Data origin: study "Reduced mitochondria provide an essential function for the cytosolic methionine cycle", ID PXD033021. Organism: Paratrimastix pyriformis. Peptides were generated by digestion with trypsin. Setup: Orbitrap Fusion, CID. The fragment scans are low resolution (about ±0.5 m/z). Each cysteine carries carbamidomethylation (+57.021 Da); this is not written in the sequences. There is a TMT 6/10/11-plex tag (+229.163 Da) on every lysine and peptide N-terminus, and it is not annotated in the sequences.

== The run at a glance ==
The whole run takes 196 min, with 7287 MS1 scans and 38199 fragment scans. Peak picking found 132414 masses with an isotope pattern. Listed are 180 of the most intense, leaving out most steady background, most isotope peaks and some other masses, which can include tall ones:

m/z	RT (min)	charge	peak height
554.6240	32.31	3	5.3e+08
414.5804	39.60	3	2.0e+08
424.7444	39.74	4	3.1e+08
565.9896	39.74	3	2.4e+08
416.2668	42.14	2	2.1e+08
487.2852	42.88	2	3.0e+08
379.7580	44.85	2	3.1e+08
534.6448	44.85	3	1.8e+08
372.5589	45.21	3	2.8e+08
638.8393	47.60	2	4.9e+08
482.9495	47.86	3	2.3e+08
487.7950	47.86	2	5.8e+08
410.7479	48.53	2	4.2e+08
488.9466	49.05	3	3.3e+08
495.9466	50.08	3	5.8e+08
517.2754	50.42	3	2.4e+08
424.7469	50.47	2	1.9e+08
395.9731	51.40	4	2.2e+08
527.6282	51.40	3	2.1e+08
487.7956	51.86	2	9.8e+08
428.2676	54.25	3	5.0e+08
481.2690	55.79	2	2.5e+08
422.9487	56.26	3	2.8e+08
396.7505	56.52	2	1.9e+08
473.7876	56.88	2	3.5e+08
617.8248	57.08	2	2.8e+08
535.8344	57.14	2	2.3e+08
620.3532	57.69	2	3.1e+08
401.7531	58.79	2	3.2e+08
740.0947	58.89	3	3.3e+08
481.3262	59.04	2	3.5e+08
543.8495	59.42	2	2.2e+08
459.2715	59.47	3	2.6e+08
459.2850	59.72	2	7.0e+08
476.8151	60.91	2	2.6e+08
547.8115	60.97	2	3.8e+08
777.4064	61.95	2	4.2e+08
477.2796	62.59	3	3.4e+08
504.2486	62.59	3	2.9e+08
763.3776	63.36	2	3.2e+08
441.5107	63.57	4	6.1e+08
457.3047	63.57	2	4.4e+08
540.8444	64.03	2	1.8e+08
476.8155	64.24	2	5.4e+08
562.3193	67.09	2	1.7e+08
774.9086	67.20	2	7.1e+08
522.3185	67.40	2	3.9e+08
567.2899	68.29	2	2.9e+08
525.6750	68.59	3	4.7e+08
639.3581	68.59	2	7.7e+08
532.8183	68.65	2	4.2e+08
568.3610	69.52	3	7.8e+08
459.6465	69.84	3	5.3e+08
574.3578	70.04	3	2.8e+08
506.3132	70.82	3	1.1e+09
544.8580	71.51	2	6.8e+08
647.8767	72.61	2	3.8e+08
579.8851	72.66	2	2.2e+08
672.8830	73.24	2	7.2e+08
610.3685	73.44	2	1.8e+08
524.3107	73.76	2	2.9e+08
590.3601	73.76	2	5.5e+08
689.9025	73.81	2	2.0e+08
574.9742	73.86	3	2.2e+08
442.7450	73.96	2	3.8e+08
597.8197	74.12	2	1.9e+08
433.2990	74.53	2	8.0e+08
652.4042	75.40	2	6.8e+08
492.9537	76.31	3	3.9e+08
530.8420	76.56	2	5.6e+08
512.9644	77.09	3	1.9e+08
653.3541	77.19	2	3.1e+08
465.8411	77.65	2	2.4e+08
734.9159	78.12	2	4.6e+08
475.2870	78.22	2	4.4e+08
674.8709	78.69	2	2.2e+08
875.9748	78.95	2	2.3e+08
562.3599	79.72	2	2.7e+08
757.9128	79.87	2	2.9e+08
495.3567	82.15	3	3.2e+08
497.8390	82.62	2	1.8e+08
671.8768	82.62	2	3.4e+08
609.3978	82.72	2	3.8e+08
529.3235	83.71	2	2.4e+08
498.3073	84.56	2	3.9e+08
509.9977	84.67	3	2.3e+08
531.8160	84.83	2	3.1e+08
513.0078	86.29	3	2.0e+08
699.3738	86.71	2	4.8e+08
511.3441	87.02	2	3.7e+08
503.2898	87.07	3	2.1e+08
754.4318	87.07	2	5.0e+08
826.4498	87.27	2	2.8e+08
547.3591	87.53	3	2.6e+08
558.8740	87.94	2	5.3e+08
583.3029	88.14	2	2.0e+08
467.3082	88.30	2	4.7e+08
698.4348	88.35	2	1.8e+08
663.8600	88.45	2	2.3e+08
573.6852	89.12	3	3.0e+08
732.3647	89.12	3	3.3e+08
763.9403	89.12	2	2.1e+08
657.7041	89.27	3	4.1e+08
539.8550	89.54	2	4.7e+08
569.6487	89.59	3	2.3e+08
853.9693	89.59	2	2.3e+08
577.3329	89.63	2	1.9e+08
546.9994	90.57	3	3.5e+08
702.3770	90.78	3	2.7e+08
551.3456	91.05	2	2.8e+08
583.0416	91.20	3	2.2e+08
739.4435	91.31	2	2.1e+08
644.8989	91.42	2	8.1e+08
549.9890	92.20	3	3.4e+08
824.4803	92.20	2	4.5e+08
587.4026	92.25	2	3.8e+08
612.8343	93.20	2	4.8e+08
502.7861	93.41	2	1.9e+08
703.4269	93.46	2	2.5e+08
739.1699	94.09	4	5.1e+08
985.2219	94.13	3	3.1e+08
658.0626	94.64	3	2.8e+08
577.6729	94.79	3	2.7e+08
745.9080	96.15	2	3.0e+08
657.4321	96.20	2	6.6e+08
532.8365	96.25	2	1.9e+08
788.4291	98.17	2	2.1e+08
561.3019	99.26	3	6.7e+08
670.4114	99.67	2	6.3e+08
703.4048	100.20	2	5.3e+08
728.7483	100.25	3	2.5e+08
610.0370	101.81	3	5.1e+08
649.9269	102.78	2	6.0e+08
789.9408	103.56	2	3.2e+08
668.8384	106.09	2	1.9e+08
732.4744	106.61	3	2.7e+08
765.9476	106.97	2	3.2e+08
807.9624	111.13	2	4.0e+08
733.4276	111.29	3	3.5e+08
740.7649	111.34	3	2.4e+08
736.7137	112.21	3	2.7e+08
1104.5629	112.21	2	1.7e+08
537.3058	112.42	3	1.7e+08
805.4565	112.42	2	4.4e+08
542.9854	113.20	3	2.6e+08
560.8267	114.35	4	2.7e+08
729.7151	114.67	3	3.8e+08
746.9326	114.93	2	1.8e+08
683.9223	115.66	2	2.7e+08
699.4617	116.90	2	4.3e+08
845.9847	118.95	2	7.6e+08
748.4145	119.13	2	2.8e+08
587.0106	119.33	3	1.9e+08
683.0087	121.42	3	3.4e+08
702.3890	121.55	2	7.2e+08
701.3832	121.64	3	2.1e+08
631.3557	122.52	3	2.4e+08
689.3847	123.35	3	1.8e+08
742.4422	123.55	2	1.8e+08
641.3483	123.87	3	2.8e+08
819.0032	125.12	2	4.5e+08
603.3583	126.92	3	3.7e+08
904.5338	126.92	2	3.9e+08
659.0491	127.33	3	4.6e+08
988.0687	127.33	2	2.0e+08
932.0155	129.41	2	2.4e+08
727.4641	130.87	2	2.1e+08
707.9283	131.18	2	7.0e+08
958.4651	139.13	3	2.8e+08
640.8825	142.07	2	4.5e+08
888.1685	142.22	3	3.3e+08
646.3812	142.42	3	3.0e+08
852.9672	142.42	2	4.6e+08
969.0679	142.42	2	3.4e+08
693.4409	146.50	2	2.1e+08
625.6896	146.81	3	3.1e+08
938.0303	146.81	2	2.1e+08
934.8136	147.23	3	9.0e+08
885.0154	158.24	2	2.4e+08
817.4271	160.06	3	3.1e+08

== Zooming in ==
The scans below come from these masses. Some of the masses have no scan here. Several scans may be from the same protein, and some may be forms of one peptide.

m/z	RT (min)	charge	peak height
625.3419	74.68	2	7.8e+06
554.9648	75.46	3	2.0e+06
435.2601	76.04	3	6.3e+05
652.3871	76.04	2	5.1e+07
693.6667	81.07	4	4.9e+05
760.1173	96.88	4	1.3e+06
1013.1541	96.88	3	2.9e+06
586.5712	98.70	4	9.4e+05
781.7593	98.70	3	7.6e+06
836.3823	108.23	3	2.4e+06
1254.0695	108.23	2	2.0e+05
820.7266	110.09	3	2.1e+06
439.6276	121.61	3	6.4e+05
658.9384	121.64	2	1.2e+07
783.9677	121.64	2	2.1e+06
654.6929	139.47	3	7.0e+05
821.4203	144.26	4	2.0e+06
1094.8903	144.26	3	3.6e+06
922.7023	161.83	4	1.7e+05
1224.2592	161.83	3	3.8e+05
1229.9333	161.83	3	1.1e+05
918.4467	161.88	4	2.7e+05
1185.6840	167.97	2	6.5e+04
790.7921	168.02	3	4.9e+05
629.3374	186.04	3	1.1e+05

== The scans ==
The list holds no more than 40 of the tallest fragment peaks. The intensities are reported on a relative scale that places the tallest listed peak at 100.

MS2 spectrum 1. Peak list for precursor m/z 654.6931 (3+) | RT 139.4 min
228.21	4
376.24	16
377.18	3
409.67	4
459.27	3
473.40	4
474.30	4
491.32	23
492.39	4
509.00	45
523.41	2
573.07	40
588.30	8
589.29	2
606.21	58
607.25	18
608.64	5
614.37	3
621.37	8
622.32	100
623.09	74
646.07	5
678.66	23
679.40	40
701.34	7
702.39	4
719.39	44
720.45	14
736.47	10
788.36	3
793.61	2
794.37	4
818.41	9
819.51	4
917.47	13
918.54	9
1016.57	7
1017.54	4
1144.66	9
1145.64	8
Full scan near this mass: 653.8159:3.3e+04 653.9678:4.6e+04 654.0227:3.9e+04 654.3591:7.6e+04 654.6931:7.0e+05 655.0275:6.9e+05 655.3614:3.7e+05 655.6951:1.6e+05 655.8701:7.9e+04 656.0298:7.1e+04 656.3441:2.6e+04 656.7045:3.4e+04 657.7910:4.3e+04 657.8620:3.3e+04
Top candidate: YFTFEVQVLDDK [99%]
Source protein: Cilia- and flagella-associated protein 20 (PAPYR_8917, A0ABQ8U9N9)
Peak annotations: [(376.24, "y1"), (377.18, "y1 isotope"), (409.67, "y5++"), (459.27, "b5++"), (491.32, "y2"), (492.39, "y2 isotope"), (509.00, "b6++"), (523.41, "y7++"), (573.07, "b7++"), (606.21, "y3"), (607.25, "y3 isotope"), (622.32, "b8++"), (678.66, "b9++"), (701.34, "y4-H2O"), (719.39, "y4"), (720.45, "y4 isotope"), (736.47, "b10++"), (788.36, "b4"), (794.37, "b11++"), (818.41, "y5"), (819.51, "y5 isotope"), (917.47, "b5"), (918.54, "b5 isotope"), (1016.57, "b6"), (1017.54, "b6 isotope"), (1144.66, "b7")]

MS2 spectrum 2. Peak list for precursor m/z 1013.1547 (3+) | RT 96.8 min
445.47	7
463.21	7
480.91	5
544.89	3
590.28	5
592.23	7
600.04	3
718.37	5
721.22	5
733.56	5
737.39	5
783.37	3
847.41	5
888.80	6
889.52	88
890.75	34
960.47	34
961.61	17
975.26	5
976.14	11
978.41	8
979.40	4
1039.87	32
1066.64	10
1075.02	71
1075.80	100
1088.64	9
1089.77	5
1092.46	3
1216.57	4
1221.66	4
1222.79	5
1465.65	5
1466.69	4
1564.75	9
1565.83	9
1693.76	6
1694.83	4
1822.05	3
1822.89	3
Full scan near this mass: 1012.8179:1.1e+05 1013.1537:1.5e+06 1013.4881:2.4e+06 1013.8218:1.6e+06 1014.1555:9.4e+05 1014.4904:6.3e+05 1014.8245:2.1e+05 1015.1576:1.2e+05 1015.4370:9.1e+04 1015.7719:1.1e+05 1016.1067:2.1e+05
Top candidate: NFVQEMNEDEVEQQQAPAEESK [99%]
Source protein: Dual adapter for phosphotyrosine and 3-phosphotyrosine and 3-phosphoinositide (PAPYR_9244, A0ABQ8UCJ1)
Peak annotations: [(480.91, "y7++"), (544.89, "y8++"), (590.28, "b3"), (592.23, "y3"), (718.37, "b4"), (721.22, "y4"), (737.39, "y11++"), (847.41, "b5"), (889.52, "y6"), (960.47, "y7"), (961.61, "y7 isotope"), (975.26, "b14++"), (978.41, "b6"), (979.40, "b6 isotope"), (1039.87, "b15++"), (1075.02, "b16++"), (1088.64, "y8"), (1089.77, "y8 isotope"), (1092.46, "b7"), (1216.57, "y9"), (1221.66, "b8"), (1465.65, "b10"), (1466.69, "b10 isotope"), (1564.75, "b11"), (1565.83, "b11 isotope"), (1693.76, "b12"), (1694.83, "b12 isotope")]

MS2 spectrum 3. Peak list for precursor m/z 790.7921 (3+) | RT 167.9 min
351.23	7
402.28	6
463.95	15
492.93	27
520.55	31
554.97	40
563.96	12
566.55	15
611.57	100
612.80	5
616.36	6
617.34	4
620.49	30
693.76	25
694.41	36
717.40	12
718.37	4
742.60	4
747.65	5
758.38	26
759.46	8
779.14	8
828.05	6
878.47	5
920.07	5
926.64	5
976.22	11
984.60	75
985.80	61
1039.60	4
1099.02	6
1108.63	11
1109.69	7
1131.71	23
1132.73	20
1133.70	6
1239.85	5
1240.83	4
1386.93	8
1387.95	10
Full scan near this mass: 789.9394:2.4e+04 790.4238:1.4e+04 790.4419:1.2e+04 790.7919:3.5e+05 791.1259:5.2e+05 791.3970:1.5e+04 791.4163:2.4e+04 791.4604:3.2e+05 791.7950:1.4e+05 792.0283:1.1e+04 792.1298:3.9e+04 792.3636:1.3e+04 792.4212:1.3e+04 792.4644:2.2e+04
Top candidate: LTDAGAPALSLFPGLTTLNLR [90%]
Source protein: Leucine Rich Repeat family protein (PAPYR_1764, A0ABQ8URA6)
Peak annotations: [(402.28, "y3"), (463.95, "b8++"), (492.93, "y9++"), (520.55, "b9++"), (554.97, "b10-H2O++"), (563.96, "b10++"), (566.55, "y10++"), (611.57, "b11-H2O++"), (616.36, "y5"), (620.49, "b11++"), (693.76, "b12++"), (717.40, "y6"), (718.37, "y6 isotope"), (742.60, "b13++"), (758.38, "b6 or y14++"), (878.47, "b16++"), (926.64, "b8"), (976.22, "b18-H2O++"), (984.60, "y9"), (1039.60, "b9"), (1108.63, "b10-H2O"), (1109.69, "b10-H2O isotope"), (1131.71, "y10"), (1132.73, "y10 isotope"), (1239.85, "b11"), (1240.83, "b11 isotope"), (1386.93, "b12")]

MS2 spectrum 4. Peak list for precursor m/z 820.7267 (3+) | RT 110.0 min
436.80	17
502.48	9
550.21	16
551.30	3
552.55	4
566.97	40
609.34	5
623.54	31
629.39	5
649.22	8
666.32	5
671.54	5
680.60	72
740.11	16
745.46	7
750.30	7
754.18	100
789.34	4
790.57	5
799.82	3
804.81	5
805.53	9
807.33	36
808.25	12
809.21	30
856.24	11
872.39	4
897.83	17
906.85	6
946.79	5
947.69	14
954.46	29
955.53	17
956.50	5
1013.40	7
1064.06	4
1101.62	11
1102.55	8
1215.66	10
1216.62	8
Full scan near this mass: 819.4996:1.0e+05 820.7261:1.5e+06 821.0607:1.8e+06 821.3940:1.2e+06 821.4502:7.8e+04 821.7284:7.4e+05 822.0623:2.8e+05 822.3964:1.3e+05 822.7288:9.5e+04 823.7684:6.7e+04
Top candidate: VYHNEMELNFFGTVNTCR [99%]
Source protein: 3-ketodihydrosphingosine reductase (PAPYR_7502, A0ABQ8UCV7)
Peak annotations: [(436.80, "b5++"), (502.48, "b6++"), (550.21, "y4"), (566.97, "b7++"), (623.54, "b8++"), (629.39, "b3"), (649.22, "y5"), (680.60, "b9++"), (750.30, "y6"), (754.18, "b10++"), (789.34, "y7-H2O"), (807.33, "y7"), (808.25, "y7 isotope"), (856.24, "b12++"), (872.39, "b5"), (897.83, "b13-H2O++ or b13-NH3++"), (954.46, "y8"), (955.53, "y8 isotope"), (1101.62, "y9"), (1102.55, "y9 isotope"), (1215.66, "y10"), (1216.62, "y10 isotope")]

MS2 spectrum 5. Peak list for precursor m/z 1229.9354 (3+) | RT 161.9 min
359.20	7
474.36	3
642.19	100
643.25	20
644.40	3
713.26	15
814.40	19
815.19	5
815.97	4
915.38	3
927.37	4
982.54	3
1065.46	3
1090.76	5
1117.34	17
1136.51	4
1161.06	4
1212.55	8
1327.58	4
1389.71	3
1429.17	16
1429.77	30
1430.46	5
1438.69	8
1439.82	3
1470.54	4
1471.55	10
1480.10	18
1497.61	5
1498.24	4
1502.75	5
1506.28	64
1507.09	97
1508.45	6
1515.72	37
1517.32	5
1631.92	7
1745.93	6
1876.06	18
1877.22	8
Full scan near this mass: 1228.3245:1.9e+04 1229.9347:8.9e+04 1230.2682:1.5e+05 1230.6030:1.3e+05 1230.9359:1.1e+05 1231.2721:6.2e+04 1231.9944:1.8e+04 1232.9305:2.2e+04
Top candidate: ITDQDIQSCVIELM(ox)GSNVSTCYITAPADPSR selected as M+1 [85%] or something else [15%]
Source protein: Cilia- and flagella-associated protein 20 (PAPYR_8917, A0ABQ8U9N9)
Peak annotations: [(359.20, "y3"), (474.36, "y4"), (642.19, "y6"), (643.25, "y6 isotope"), (713.26, "y7"), (814.40, "y8"), (915.38, "b6"), (927.37, "y9"), (1090.76, "y10"), (1389.71, "b10"), (1438.69, "y13"), (1439.82, "y13 isotope"), (1502.75, "b11"), (1631.92, "b12")]

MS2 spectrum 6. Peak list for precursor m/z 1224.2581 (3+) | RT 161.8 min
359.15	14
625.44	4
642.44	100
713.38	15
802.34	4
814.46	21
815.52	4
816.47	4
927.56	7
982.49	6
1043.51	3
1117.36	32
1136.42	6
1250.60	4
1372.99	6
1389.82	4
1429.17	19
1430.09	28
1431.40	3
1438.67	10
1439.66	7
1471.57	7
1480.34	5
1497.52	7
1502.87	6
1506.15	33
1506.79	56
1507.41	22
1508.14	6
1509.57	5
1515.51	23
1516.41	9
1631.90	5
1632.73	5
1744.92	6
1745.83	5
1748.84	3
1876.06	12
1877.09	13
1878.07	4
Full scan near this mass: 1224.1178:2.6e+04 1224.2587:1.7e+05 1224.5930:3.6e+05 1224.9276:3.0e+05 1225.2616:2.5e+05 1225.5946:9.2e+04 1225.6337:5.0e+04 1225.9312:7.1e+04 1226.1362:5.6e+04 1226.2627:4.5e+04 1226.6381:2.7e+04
Top candidate: ITDQDIQSCVIELMGSNVSTCYITAPADPSR [90%]
Source protein: Cilia- and flagella-associated protein 20 (PAPYR_8917, A0ABQ8U9N9)
Peak annotations: [(359.15, "y3"), (625.44, "y6-NH3"), (642.44, "y6"), (713.38, "y7"), (802.34, "b5"), (814.46, "y8"), (815.52, "y8 isotope"), (927.56, "y9"), (1043.51, "b7"), (1117.36, "b18++"), (1250.60, "y11"), (1372.99, "b22++"), (1389.82, "b10"), (1429.17, "b23++"), (1438.67, "y13"), (1439.66, "y13 isotope"), (1502.87, "b11"), (1506.15, "b25-H2O++"), (1515.51, "b25++"), (1631.90, "b12"), (1632.73, "b12 isotope"), (1744.92, "b13"), (1745.83, "b13 isotope"), (1748.84, "b30++"), (1876.06, "b14"), (1877.09, "b14 isotope")]

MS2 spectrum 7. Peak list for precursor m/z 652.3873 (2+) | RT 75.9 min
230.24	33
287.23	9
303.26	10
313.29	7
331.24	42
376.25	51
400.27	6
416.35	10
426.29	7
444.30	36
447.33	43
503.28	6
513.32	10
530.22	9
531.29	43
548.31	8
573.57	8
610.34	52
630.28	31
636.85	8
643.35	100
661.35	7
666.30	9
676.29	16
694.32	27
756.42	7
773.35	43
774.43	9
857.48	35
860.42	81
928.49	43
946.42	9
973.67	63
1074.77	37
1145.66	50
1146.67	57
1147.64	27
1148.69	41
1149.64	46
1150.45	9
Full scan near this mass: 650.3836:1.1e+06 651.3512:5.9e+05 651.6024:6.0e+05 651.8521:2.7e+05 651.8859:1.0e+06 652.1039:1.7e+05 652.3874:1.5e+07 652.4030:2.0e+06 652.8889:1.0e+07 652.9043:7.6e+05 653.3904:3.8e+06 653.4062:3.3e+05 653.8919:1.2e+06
Top candidate: TLSYYAK [99%]
Source protein: Dual adapter for phosphotyrosine and 3-phosphotyrosine and 3-phosphoinositide (PAPYR_9244, A0ABQ8UCJ1)
Peak annotations: [(303.26, "a1"), (331.24, "b1"), (376.25, "y1"), (416.35, "a2"), (426.29, "b2-H2O"), (444.30, "b2"), (447.33, "y2"), (503.28, "a3"), (513.32, "b3-H2O"), (531.29, "b3"), (610.34, "y3"), (643.35, "precursor-H2O++"), (666.30, "a4"), (676.29, "b4-H2O"), (694.32, "b4"), (756.42, "y4-NH3"), (773.35, "y4"), (774.43, "y4 isotope"), (857.48, "b5"), (860.42, "y5"), (928.49, "b6"), (973.67, "y6")]

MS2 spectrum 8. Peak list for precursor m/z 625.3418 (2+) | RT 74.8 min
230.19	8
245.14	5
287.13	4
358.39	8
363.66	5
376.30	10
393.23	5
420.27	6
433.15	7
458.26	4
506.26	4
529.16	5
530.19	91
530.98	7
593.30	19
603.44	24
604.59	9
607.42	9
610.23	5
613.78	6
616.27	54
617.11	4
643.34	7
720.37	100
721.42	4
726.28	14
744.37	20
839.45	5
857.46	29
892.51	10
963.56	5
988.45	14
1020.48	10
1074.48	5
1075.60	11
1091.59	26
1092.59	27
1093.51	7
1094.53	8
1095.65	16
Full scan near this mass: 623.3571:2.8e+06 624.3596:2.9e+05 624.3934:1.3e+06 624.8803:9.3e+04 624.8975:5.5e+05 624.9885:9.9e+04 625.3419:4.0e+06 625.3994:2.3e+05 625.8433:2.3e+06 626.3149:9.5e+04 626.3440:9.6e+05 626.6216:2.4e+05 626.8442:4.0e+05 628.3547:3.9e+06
Top candidate: GAGDITIMSR [99%]
Source protein: 3-ketodihydrosphingosine reductase (PAPYR_7502, A0ABQ8UCV7)
Peak annotations: [(245.14, "y2-NH3"), (287.13, "b1"), (358.39, "b2"), (393.23, "y3"), (506.26, "y4"), (530.19, "b4"), (607.42, "y5"), (616.27, "precursor-H2O++"), (643.34, "b5"), (720.37, "y6"), (721.42, "y6 isotope"), (726.28, "b6-H2O"), (744.37, "b6"), (839.45, "b7-H2O"), (857.46, "b7"), (892.51, "y8"), (963.56, "y9"), (988.45, "b8"), (1075.60, "b9")]

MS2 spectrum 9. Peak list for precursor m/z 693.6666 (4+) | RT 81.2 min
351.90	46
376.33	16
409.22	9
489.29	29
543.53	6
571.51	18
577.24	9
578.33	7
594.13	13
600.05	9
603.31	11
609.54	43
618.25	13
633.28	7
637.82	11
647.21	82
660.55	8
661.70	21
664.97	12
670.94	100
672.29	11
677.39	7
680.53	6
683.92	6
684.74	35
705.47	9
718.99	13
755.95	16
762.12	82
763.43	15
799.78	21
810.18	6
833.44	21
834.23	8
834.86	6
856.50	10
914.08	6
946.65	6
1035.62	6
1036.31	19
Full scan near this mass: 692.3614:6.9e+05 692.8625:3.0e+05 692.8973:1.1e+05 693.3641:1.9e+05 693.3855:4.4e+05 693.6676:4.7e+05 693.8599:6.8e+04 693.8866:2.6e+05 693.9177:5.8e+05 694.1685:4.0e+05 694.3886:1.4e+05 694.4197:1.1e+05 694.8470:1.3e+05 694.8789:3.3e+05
Top candidate: KN(deam)DAKPAGQINIAGSEIK [95%]
Source protein: Dual adapter for phosphotyrosine and 3-phosphotyrosine and 3-phosphoinositide (PAPYR_9244, A0ABQ8UCJ1)
Peak annotations: [(351.90, "b2++"), (376.33, "y1"), (409.22, "b3++"), (489.29, "y2"), (571.51, "b10+++"), (609.54, "b11+++"), (618.25, "y3"), (647.21, "b12+++"), (670.94, "b13+++ or y11-H2O++"), (705.47, "y4"), (718.99, "b15+++"), (762.12, "y5 or b16+++"), (799.78, "b9++ or b17+++"), (833.44, "y6"), (856.50, "b10++"), (946.65, "y7"), (1035.62, "y16++")]

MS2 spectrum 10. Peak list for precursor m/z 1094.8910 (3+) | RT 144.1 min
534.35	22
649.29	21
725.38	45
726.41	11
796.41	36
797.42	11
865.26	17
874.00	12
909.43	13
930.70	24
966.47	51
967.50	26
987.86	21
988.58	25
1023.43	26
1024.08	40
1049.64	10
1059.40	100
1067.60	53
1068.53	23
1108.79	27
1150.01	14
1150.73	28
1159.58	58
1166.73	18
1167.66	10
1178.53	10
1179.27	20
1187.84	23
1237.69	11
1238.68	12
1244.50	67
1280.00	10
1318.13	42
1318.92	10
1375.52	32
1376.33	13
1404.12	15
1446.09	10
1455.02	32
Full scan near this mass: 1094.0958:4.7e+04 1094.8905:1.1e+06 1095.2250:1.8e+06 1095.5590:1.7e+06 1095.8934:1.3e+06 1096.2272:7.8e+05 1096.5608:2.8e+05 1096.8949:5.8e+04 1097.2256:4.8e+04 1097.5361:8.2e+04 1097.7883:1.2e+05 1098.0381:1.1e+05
Top candidate: CHVVPCDVTNYTALDAAVTGLFDGTK [99%]
Source protein: 3-ketodihydrosphingosine reductase (PAPYR_7502, A0ABQ8UCV7)
Peak annotations: [(534.35, "y3"), (649.29, "y4 or b9++"), (725.38, "b4"), (726.41, "b4 isotope"), (796.41, "y5"), (797.42, "y5 isotope"), (874.00, "b13++"), (909.43, "y6"), (930.70, "b14++"), (966.47, "y7"), (967.50, "y7 isotope"), (987.86, "b15++"), (1023.43, "b16++"), (1059.40, "b17++"), (1067.60, "y8"), (1068.53, "y8 isotope"), (1108.79, "b18++"), (1150.01, "b19-H2O++"), (1166.73, "y9"), (1167.66, "y9 isotope"), (1178.53, "b8-H2O or b20-H2O++"), (1187.84, "b20++"), (1237.69, "y10"), (1244.50, "b21++"), (1280.00, "y22++"), (1318.13, "b22++"), (1375.52, "b23++"), (1404.12, "b24++")]

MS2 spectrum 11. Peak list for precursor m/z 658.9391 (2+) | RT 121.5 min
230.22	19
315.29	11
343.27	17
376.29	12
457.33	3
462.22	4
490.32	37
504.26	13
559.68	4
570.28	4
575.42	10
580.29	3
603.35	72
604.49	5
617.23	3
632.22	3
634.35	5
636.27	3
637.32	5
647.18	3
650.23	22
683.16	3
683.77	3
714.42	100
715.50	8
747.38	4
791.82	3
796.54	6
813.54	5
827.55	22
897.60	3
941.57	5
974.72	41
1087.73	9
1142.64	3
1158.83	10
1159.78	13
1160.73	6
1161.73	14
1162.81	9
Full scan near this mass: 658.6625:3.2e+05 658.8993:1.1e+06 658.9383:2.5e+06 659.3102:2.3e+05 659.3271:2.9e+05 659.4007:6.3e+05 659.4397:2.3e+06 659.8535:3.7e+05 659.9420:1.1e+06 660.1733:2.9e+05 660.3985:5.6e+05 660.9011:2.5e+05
Top candidate: LFLPIQK [99%]
Source protein: Cilia- and flagella-associated protein 20 (PAPYR_8917, A0ABQ8U9N9)
Peak annotations: [(315.29, "a1"), (343.27, "b1"), (376.29, "y1"), (462.22, "a2"), (490.32, "b2"), (504.26, "y2"), (575.42, "a3"), (603.35, "b3"), (604.49, "b3 isotope"), (650.23, "precursor-H2O++"), (714.42, "y4"), (715.50, "y4 isotope"), (796.54, "b5-NH3"), (813.54, "b5"), (827.55, "y5"), (941.57, "b6"), (974.72, "y6")]

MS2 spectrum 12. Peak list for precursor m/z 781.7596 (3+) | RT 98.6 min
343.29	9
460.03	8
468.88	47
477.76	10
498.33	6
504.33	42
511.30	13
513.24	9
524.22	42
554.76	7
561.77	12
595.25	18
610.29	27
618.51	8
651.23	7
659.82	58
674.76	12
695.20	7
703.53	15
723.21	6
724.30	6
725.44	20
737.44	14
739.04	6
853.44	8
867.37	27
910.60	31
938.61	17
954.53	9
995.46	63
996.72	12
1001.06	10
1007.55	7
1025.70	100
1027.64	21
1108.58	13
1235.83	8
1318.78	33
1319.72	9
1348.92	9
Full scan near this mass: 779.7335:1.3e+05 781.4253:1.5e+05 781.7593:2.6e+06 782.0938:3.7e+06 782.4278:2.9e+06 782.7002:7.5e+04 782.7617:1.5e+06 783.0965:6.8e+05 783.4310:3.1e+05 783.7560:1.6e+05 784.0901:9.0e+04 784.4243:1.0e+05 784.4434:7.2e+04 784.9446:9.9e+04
Top candidate: LPAVDQTAPLLGASGQAPHRD [99%]
Source protein: 3-ketodihydrosphingosine reductase (PAPYR_7502, A0ABQ8UCV7)
Peak annotations: [(343.29, "b1"), (477.76, "b7++"), (498.33, "y10++"), (511.30, "b3"), (513.24, "b8++"), (524.22, "y4"), (554.76, "y11++"), (561.77, "b9++"), (595.25, "y5"), (610.29, "b4"), (618.51, "b10++"), (659.82, "y13++"), (674.76, "b11++"), (703.53, "b12++"), (723.21, "y6"), (725.44, "b5"), (739.04, "b13++"), (853.44, "b6"), (867.37, "y8"), (910.60, "b17++"), (938.61, "y9"), (954.53, "b7"), (995.46, "y10"), (1001.06, "y20++"), (1007.55, "b8-H2O"), (1025.70, "b8"), (1027.64, "b19++"), (1108.58, "y11"), (1235.83, "b10"), (1318.78, "y13"), (1319.72, "y13 isotope"), (1348.92, "b11")]

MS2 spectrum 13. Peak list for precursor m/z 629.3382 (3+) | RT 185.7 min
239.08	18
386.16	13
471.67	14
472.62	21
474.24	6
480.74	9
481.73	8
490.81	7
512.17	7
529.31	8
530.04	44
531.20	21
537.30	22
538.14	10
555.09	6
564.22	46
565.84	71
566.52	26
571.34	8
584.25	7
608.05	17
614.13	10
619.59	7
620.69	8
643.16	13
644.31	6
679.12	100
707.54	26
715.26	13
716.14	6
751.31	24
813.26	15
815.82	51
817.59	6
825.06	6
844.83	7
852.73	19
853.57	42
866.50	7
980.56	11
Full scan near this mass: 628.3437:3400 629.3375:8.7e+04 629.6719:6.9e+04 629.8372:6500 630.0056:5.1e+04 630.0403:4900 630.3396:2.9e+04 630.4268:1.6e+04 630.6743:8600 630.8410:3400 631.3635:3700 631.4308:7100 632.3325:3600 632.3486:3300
Top candidate: LCLVSSALGLLGSM(ox)GY [90%]
Source protein: 3-ketodihydrosphingosine reductase (PAPYR_7502, A0ABQ8UCV7)
Peak annotations: [(239.08, "y2"), (386.16, "y3"), (480.74, "b7++"), (512.17, "y5-H2O"), (530.04, "y5"), (537.30, "b8++"), (565.84, "b9++"), (643.16, "y6"), (644.31, "y6 isotope"), (679.12, "b11++"), (707.54, "b12++"), (715.26, "b4"), (716.14, "b4 isotope"), (751.31, "b13++"), (813.26, "y8"), (852.73, "b15++")]

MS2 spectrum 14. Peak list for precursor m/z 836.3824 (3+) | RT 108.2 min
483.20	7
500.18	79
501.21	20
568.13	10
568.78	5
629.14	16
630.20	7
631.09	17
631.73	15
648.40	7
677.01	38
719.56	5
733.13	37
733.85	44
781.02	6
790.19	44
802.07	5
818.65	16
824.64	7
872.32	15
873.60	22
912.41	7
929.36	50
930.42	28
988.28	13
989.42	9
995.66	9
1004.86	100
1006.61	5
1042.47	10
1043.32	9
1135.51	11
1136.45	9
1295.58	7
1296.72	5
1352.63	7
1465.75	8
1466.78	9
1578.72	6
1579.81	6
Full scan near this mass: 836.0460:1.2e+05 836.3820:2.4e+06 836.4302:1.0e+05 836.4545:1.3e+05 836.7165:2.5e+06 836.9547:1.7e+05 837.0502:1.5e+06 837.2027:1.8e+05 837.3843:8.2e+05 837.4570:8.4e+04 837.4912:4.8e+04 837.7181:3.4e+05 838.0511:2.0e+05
Top candidate: AAGDEEADFCGLLGDQEPNNR [99%]
Source protein: Ca2+:Cation Antiporter (PAPYR_8072, A0ABQ8UBL4)
Peak annotations: [(483.20, "y4-NH3"), (500.18, "y4"), (501.21, "y4 isotope"), (568.13, "b9++"), (629.14, "y5"), (630.20, "y5 isotope"), (648.40, "b10++"), (677.01, "b11++"), (733.13, "b12++"), (781.02, "b13-H2O++"), (790.19, "b13++"), (818.65, "b14++"), (872.32, "y7"), (912.41, "y8-NH3"), (929.36, "y8"), (930.42, "y8 isotope"), (988.28, "b8"), (989.42, "b8 isotope"), (995.66, "b17-H2O++"), (1004.86, "b17++"), (1042.47, "y9"), (1135.51, "b9"), (1136.45, "b9 isotope"), (1295.58, "b10"), (1296.72, "b10 isotope"), (1352.63, "b11"), (1465.75, "b12"), (1466.78, "b12 isotope"), (1578.72, "b13"), (1579.81, "b13 isotope")]

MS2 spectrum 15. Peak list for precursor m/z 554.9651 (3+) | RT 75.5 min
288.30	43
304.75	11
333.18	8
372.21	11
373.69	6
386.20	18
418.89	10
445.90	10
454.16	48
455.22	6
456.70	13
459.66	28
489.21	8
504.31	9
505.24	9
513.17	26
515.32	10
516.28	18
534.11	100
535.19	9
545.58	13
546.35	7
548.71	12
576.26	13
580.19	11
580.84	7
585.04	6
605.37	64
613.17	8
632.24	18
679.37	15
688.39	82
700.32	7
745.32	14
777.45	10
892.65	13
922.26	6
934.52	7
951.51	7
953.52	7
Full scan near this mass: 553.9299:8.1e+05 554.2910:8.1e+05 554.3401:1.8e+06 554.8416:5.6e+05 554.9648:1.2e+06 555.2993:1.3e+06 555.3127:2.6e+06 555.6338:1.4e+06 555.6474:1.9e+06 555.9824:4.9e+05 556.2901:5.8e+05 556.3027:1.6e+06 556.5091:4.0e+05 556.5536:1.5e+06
Top candidate: SHPGYFLQTDLR [99%]
Source protein: 3-ketodihydrosphingosine reductase (PAPYR_7502, A0ABQ8UCV7)
Peak annotations: [(288.30, "y2"), (304.75, "b4++"), (373.69, "y6++"), (386.20, "b5++ or y3-NH3"), (454.16, "b2"), (455.22, "b2 isotope"), (459.66, "b6++"), (504.31, "y4"), (516.28, "b7++"), (605.37, "y10++"), (632.24, "y5"), (679.37, "b10-H2O++"), (688.39, "b10++"), (745.32, "y6"), (892.65, "y7")]

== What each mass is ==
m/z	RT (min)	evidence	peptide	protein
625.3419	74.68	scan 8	GAGDITIMSR	3-ketodihydrosphingosine reductase (A0ABQ8UCV7)
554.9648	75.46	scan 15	SHPGYFLQTDLR	3-ketodihydrosphingosine reductase (A0ABQ8UCV7)
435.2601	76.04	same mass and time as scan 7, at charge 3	TLSYYAK	Dual adapter for phosphotyrosine and 3-phosphotyrosine and 3-phosphoinositide (A0ABQ8UCJ1)
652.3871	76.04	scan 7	TLSYYAK	Dual adapter for phosphotyrosine and 3-phosphotyrosine and 3-phosphoinositide (A0ABQ8UCJ1)
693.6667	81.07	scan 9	KN(deam)DAKPAGQINIAGSEIK	Dual adapter for phosphotyrosine and 3-phosphotyrosine and 3-phosphoinositide (A0ABQ8UCJ1)
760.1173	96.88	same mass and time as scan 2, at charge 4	NFVQEMNEDEVEQQQAPAEESK	Dual adapter for phosphotyrosine and 3-phosphotyrosine and 3-phosphoinositide (A0ABQ8UCJ1)
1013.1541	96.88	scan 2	NFVQEMNEDEVEQQQAPAEESK	Dual adapter for phosphotyrosine and 3-phosphotyrosine and 3-phosphoinositide (A0ABQ8UCJ1)
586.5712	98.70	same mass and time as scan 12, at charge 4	LPAVDQTAPLLGASGQAPHRD	3-ketodihydrosphingosine reductase (A0ABQ8UCV7)
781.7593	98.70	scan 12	LPAVDQTAPLLGASGQAPHRD	3-ketodihydrosphingosine reductase (A0ABQ8UCV7)
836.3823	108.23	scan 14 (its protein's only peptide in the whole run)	AAGDEEADFCGLLGDQEPNNR	Ca2+:Cation Antiporter (A0ABQ8UBL4) (rests on one peptide)
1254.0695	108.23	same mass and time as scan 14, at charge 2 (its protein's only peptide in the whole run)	AAGDEEADFCGLLGDQEPNNR	Ca2+:Cation Antiporter (A0ABQ8UBL4) (rests on one peptide)
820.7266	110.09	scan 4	VYHNEMELNFFGTVNTCR	3-ketodihydrosphingosine reductase (A0ABQ8UCV7)
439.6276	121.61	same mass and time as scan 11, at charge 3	LFLPIQK	Cilia- and flagella-associated protein 20 (A0ABQ8U9N9)
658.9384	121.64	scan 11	LFLPIQK	Cilia- and flagella-associated protein 20 (A0ABQ8U9N9)
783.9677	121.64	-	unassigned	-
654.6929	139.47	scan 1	YFTFEVQVLDDK	Cilia- and flagella-associated protein 20 (A0ABQ8U9N9)
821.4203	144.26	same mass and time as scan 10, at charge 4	CHVVPCDVTNYTALDAAVTGLFDGTK	3-ketodihydrosphingosine reductase (A0ABQ8UCV7)
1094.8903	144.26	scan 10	CHVVPCDVTNYTALDAAVTGLFDGTK	3-ketodihydrosphingosine reductase (A0ABQ8UCV7)
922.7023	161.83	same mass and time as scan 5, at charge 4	ITDQDIQSCVIELM(ox)GSNVSTCYITAPADPSR selected as M+1	Cilia- and flagella-associated protein 20 (A0ABQ8U9N9)
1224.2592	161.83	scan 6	ITDQDIQSCVIELMGSNVSTCYITAPADPSR	Cilia- and flagella-associated protein 20 (A0ABQ8U9N9)
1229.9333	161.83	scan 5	ITDQDIQSCVIELM(ox)GSNVSTCYITAPADPSR selected as M+1	Cilia- and flagella-associated protein 20 (A0ABQ8U9N9)
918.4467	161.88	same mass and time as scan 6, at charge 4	ITDQDIQSCVIELMGSNVSTCYITAPADPSR	Cilia- and flagella-associated protein 20 (A0ABQ8U9N9)
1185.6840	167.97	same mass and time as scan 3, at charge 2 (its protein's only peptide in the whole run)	LTDAGAPALSLFPGLTTLNLR	Leucine Rich Repeat family protein (A0ABQ8URA6) (rests on one peptide)
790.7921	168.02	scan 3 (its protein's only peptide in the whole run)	LTDAGAPALSLFPGLTTLNLR	Leucine Rich Repeat family protein (A0ABQ8URA6) (rests on one peptide)
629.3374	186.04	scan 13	LCLVSSALGLLGSM(ox)GY	3-ketodihydrosphingosine reductase (A0ABQ8UCV7)

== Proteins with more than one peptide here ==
- Scans 1, 5, 6 and 11: 3 peptides of Cilia- and flagella-associated protein 20 (PAPYR_8917, A0ABQ8U9N9). These scans cover residues 48-78, 97-108 and 194-200 of its 200 residues.
- Scans 2, 7 and 9: 3 peptides of Dual adapter for phosphotyrosine and 3-phosphotyrosine and 3-phosphoinositide (PAPYR_9244, A0ABQ8UCJ1). These scans cover residues 193-214 and 247-271 of its 319 residues.
- Scans 4, 8, 10, 12, 13 and 15: 6 peptides of 3-ketodihydrosphingosine reductase (PAPYR_7502, A0ABQ8UCV7). These scans cover residues 173-182, 206-231, 246-275, 298-313 and 457-477 of its 477 residues.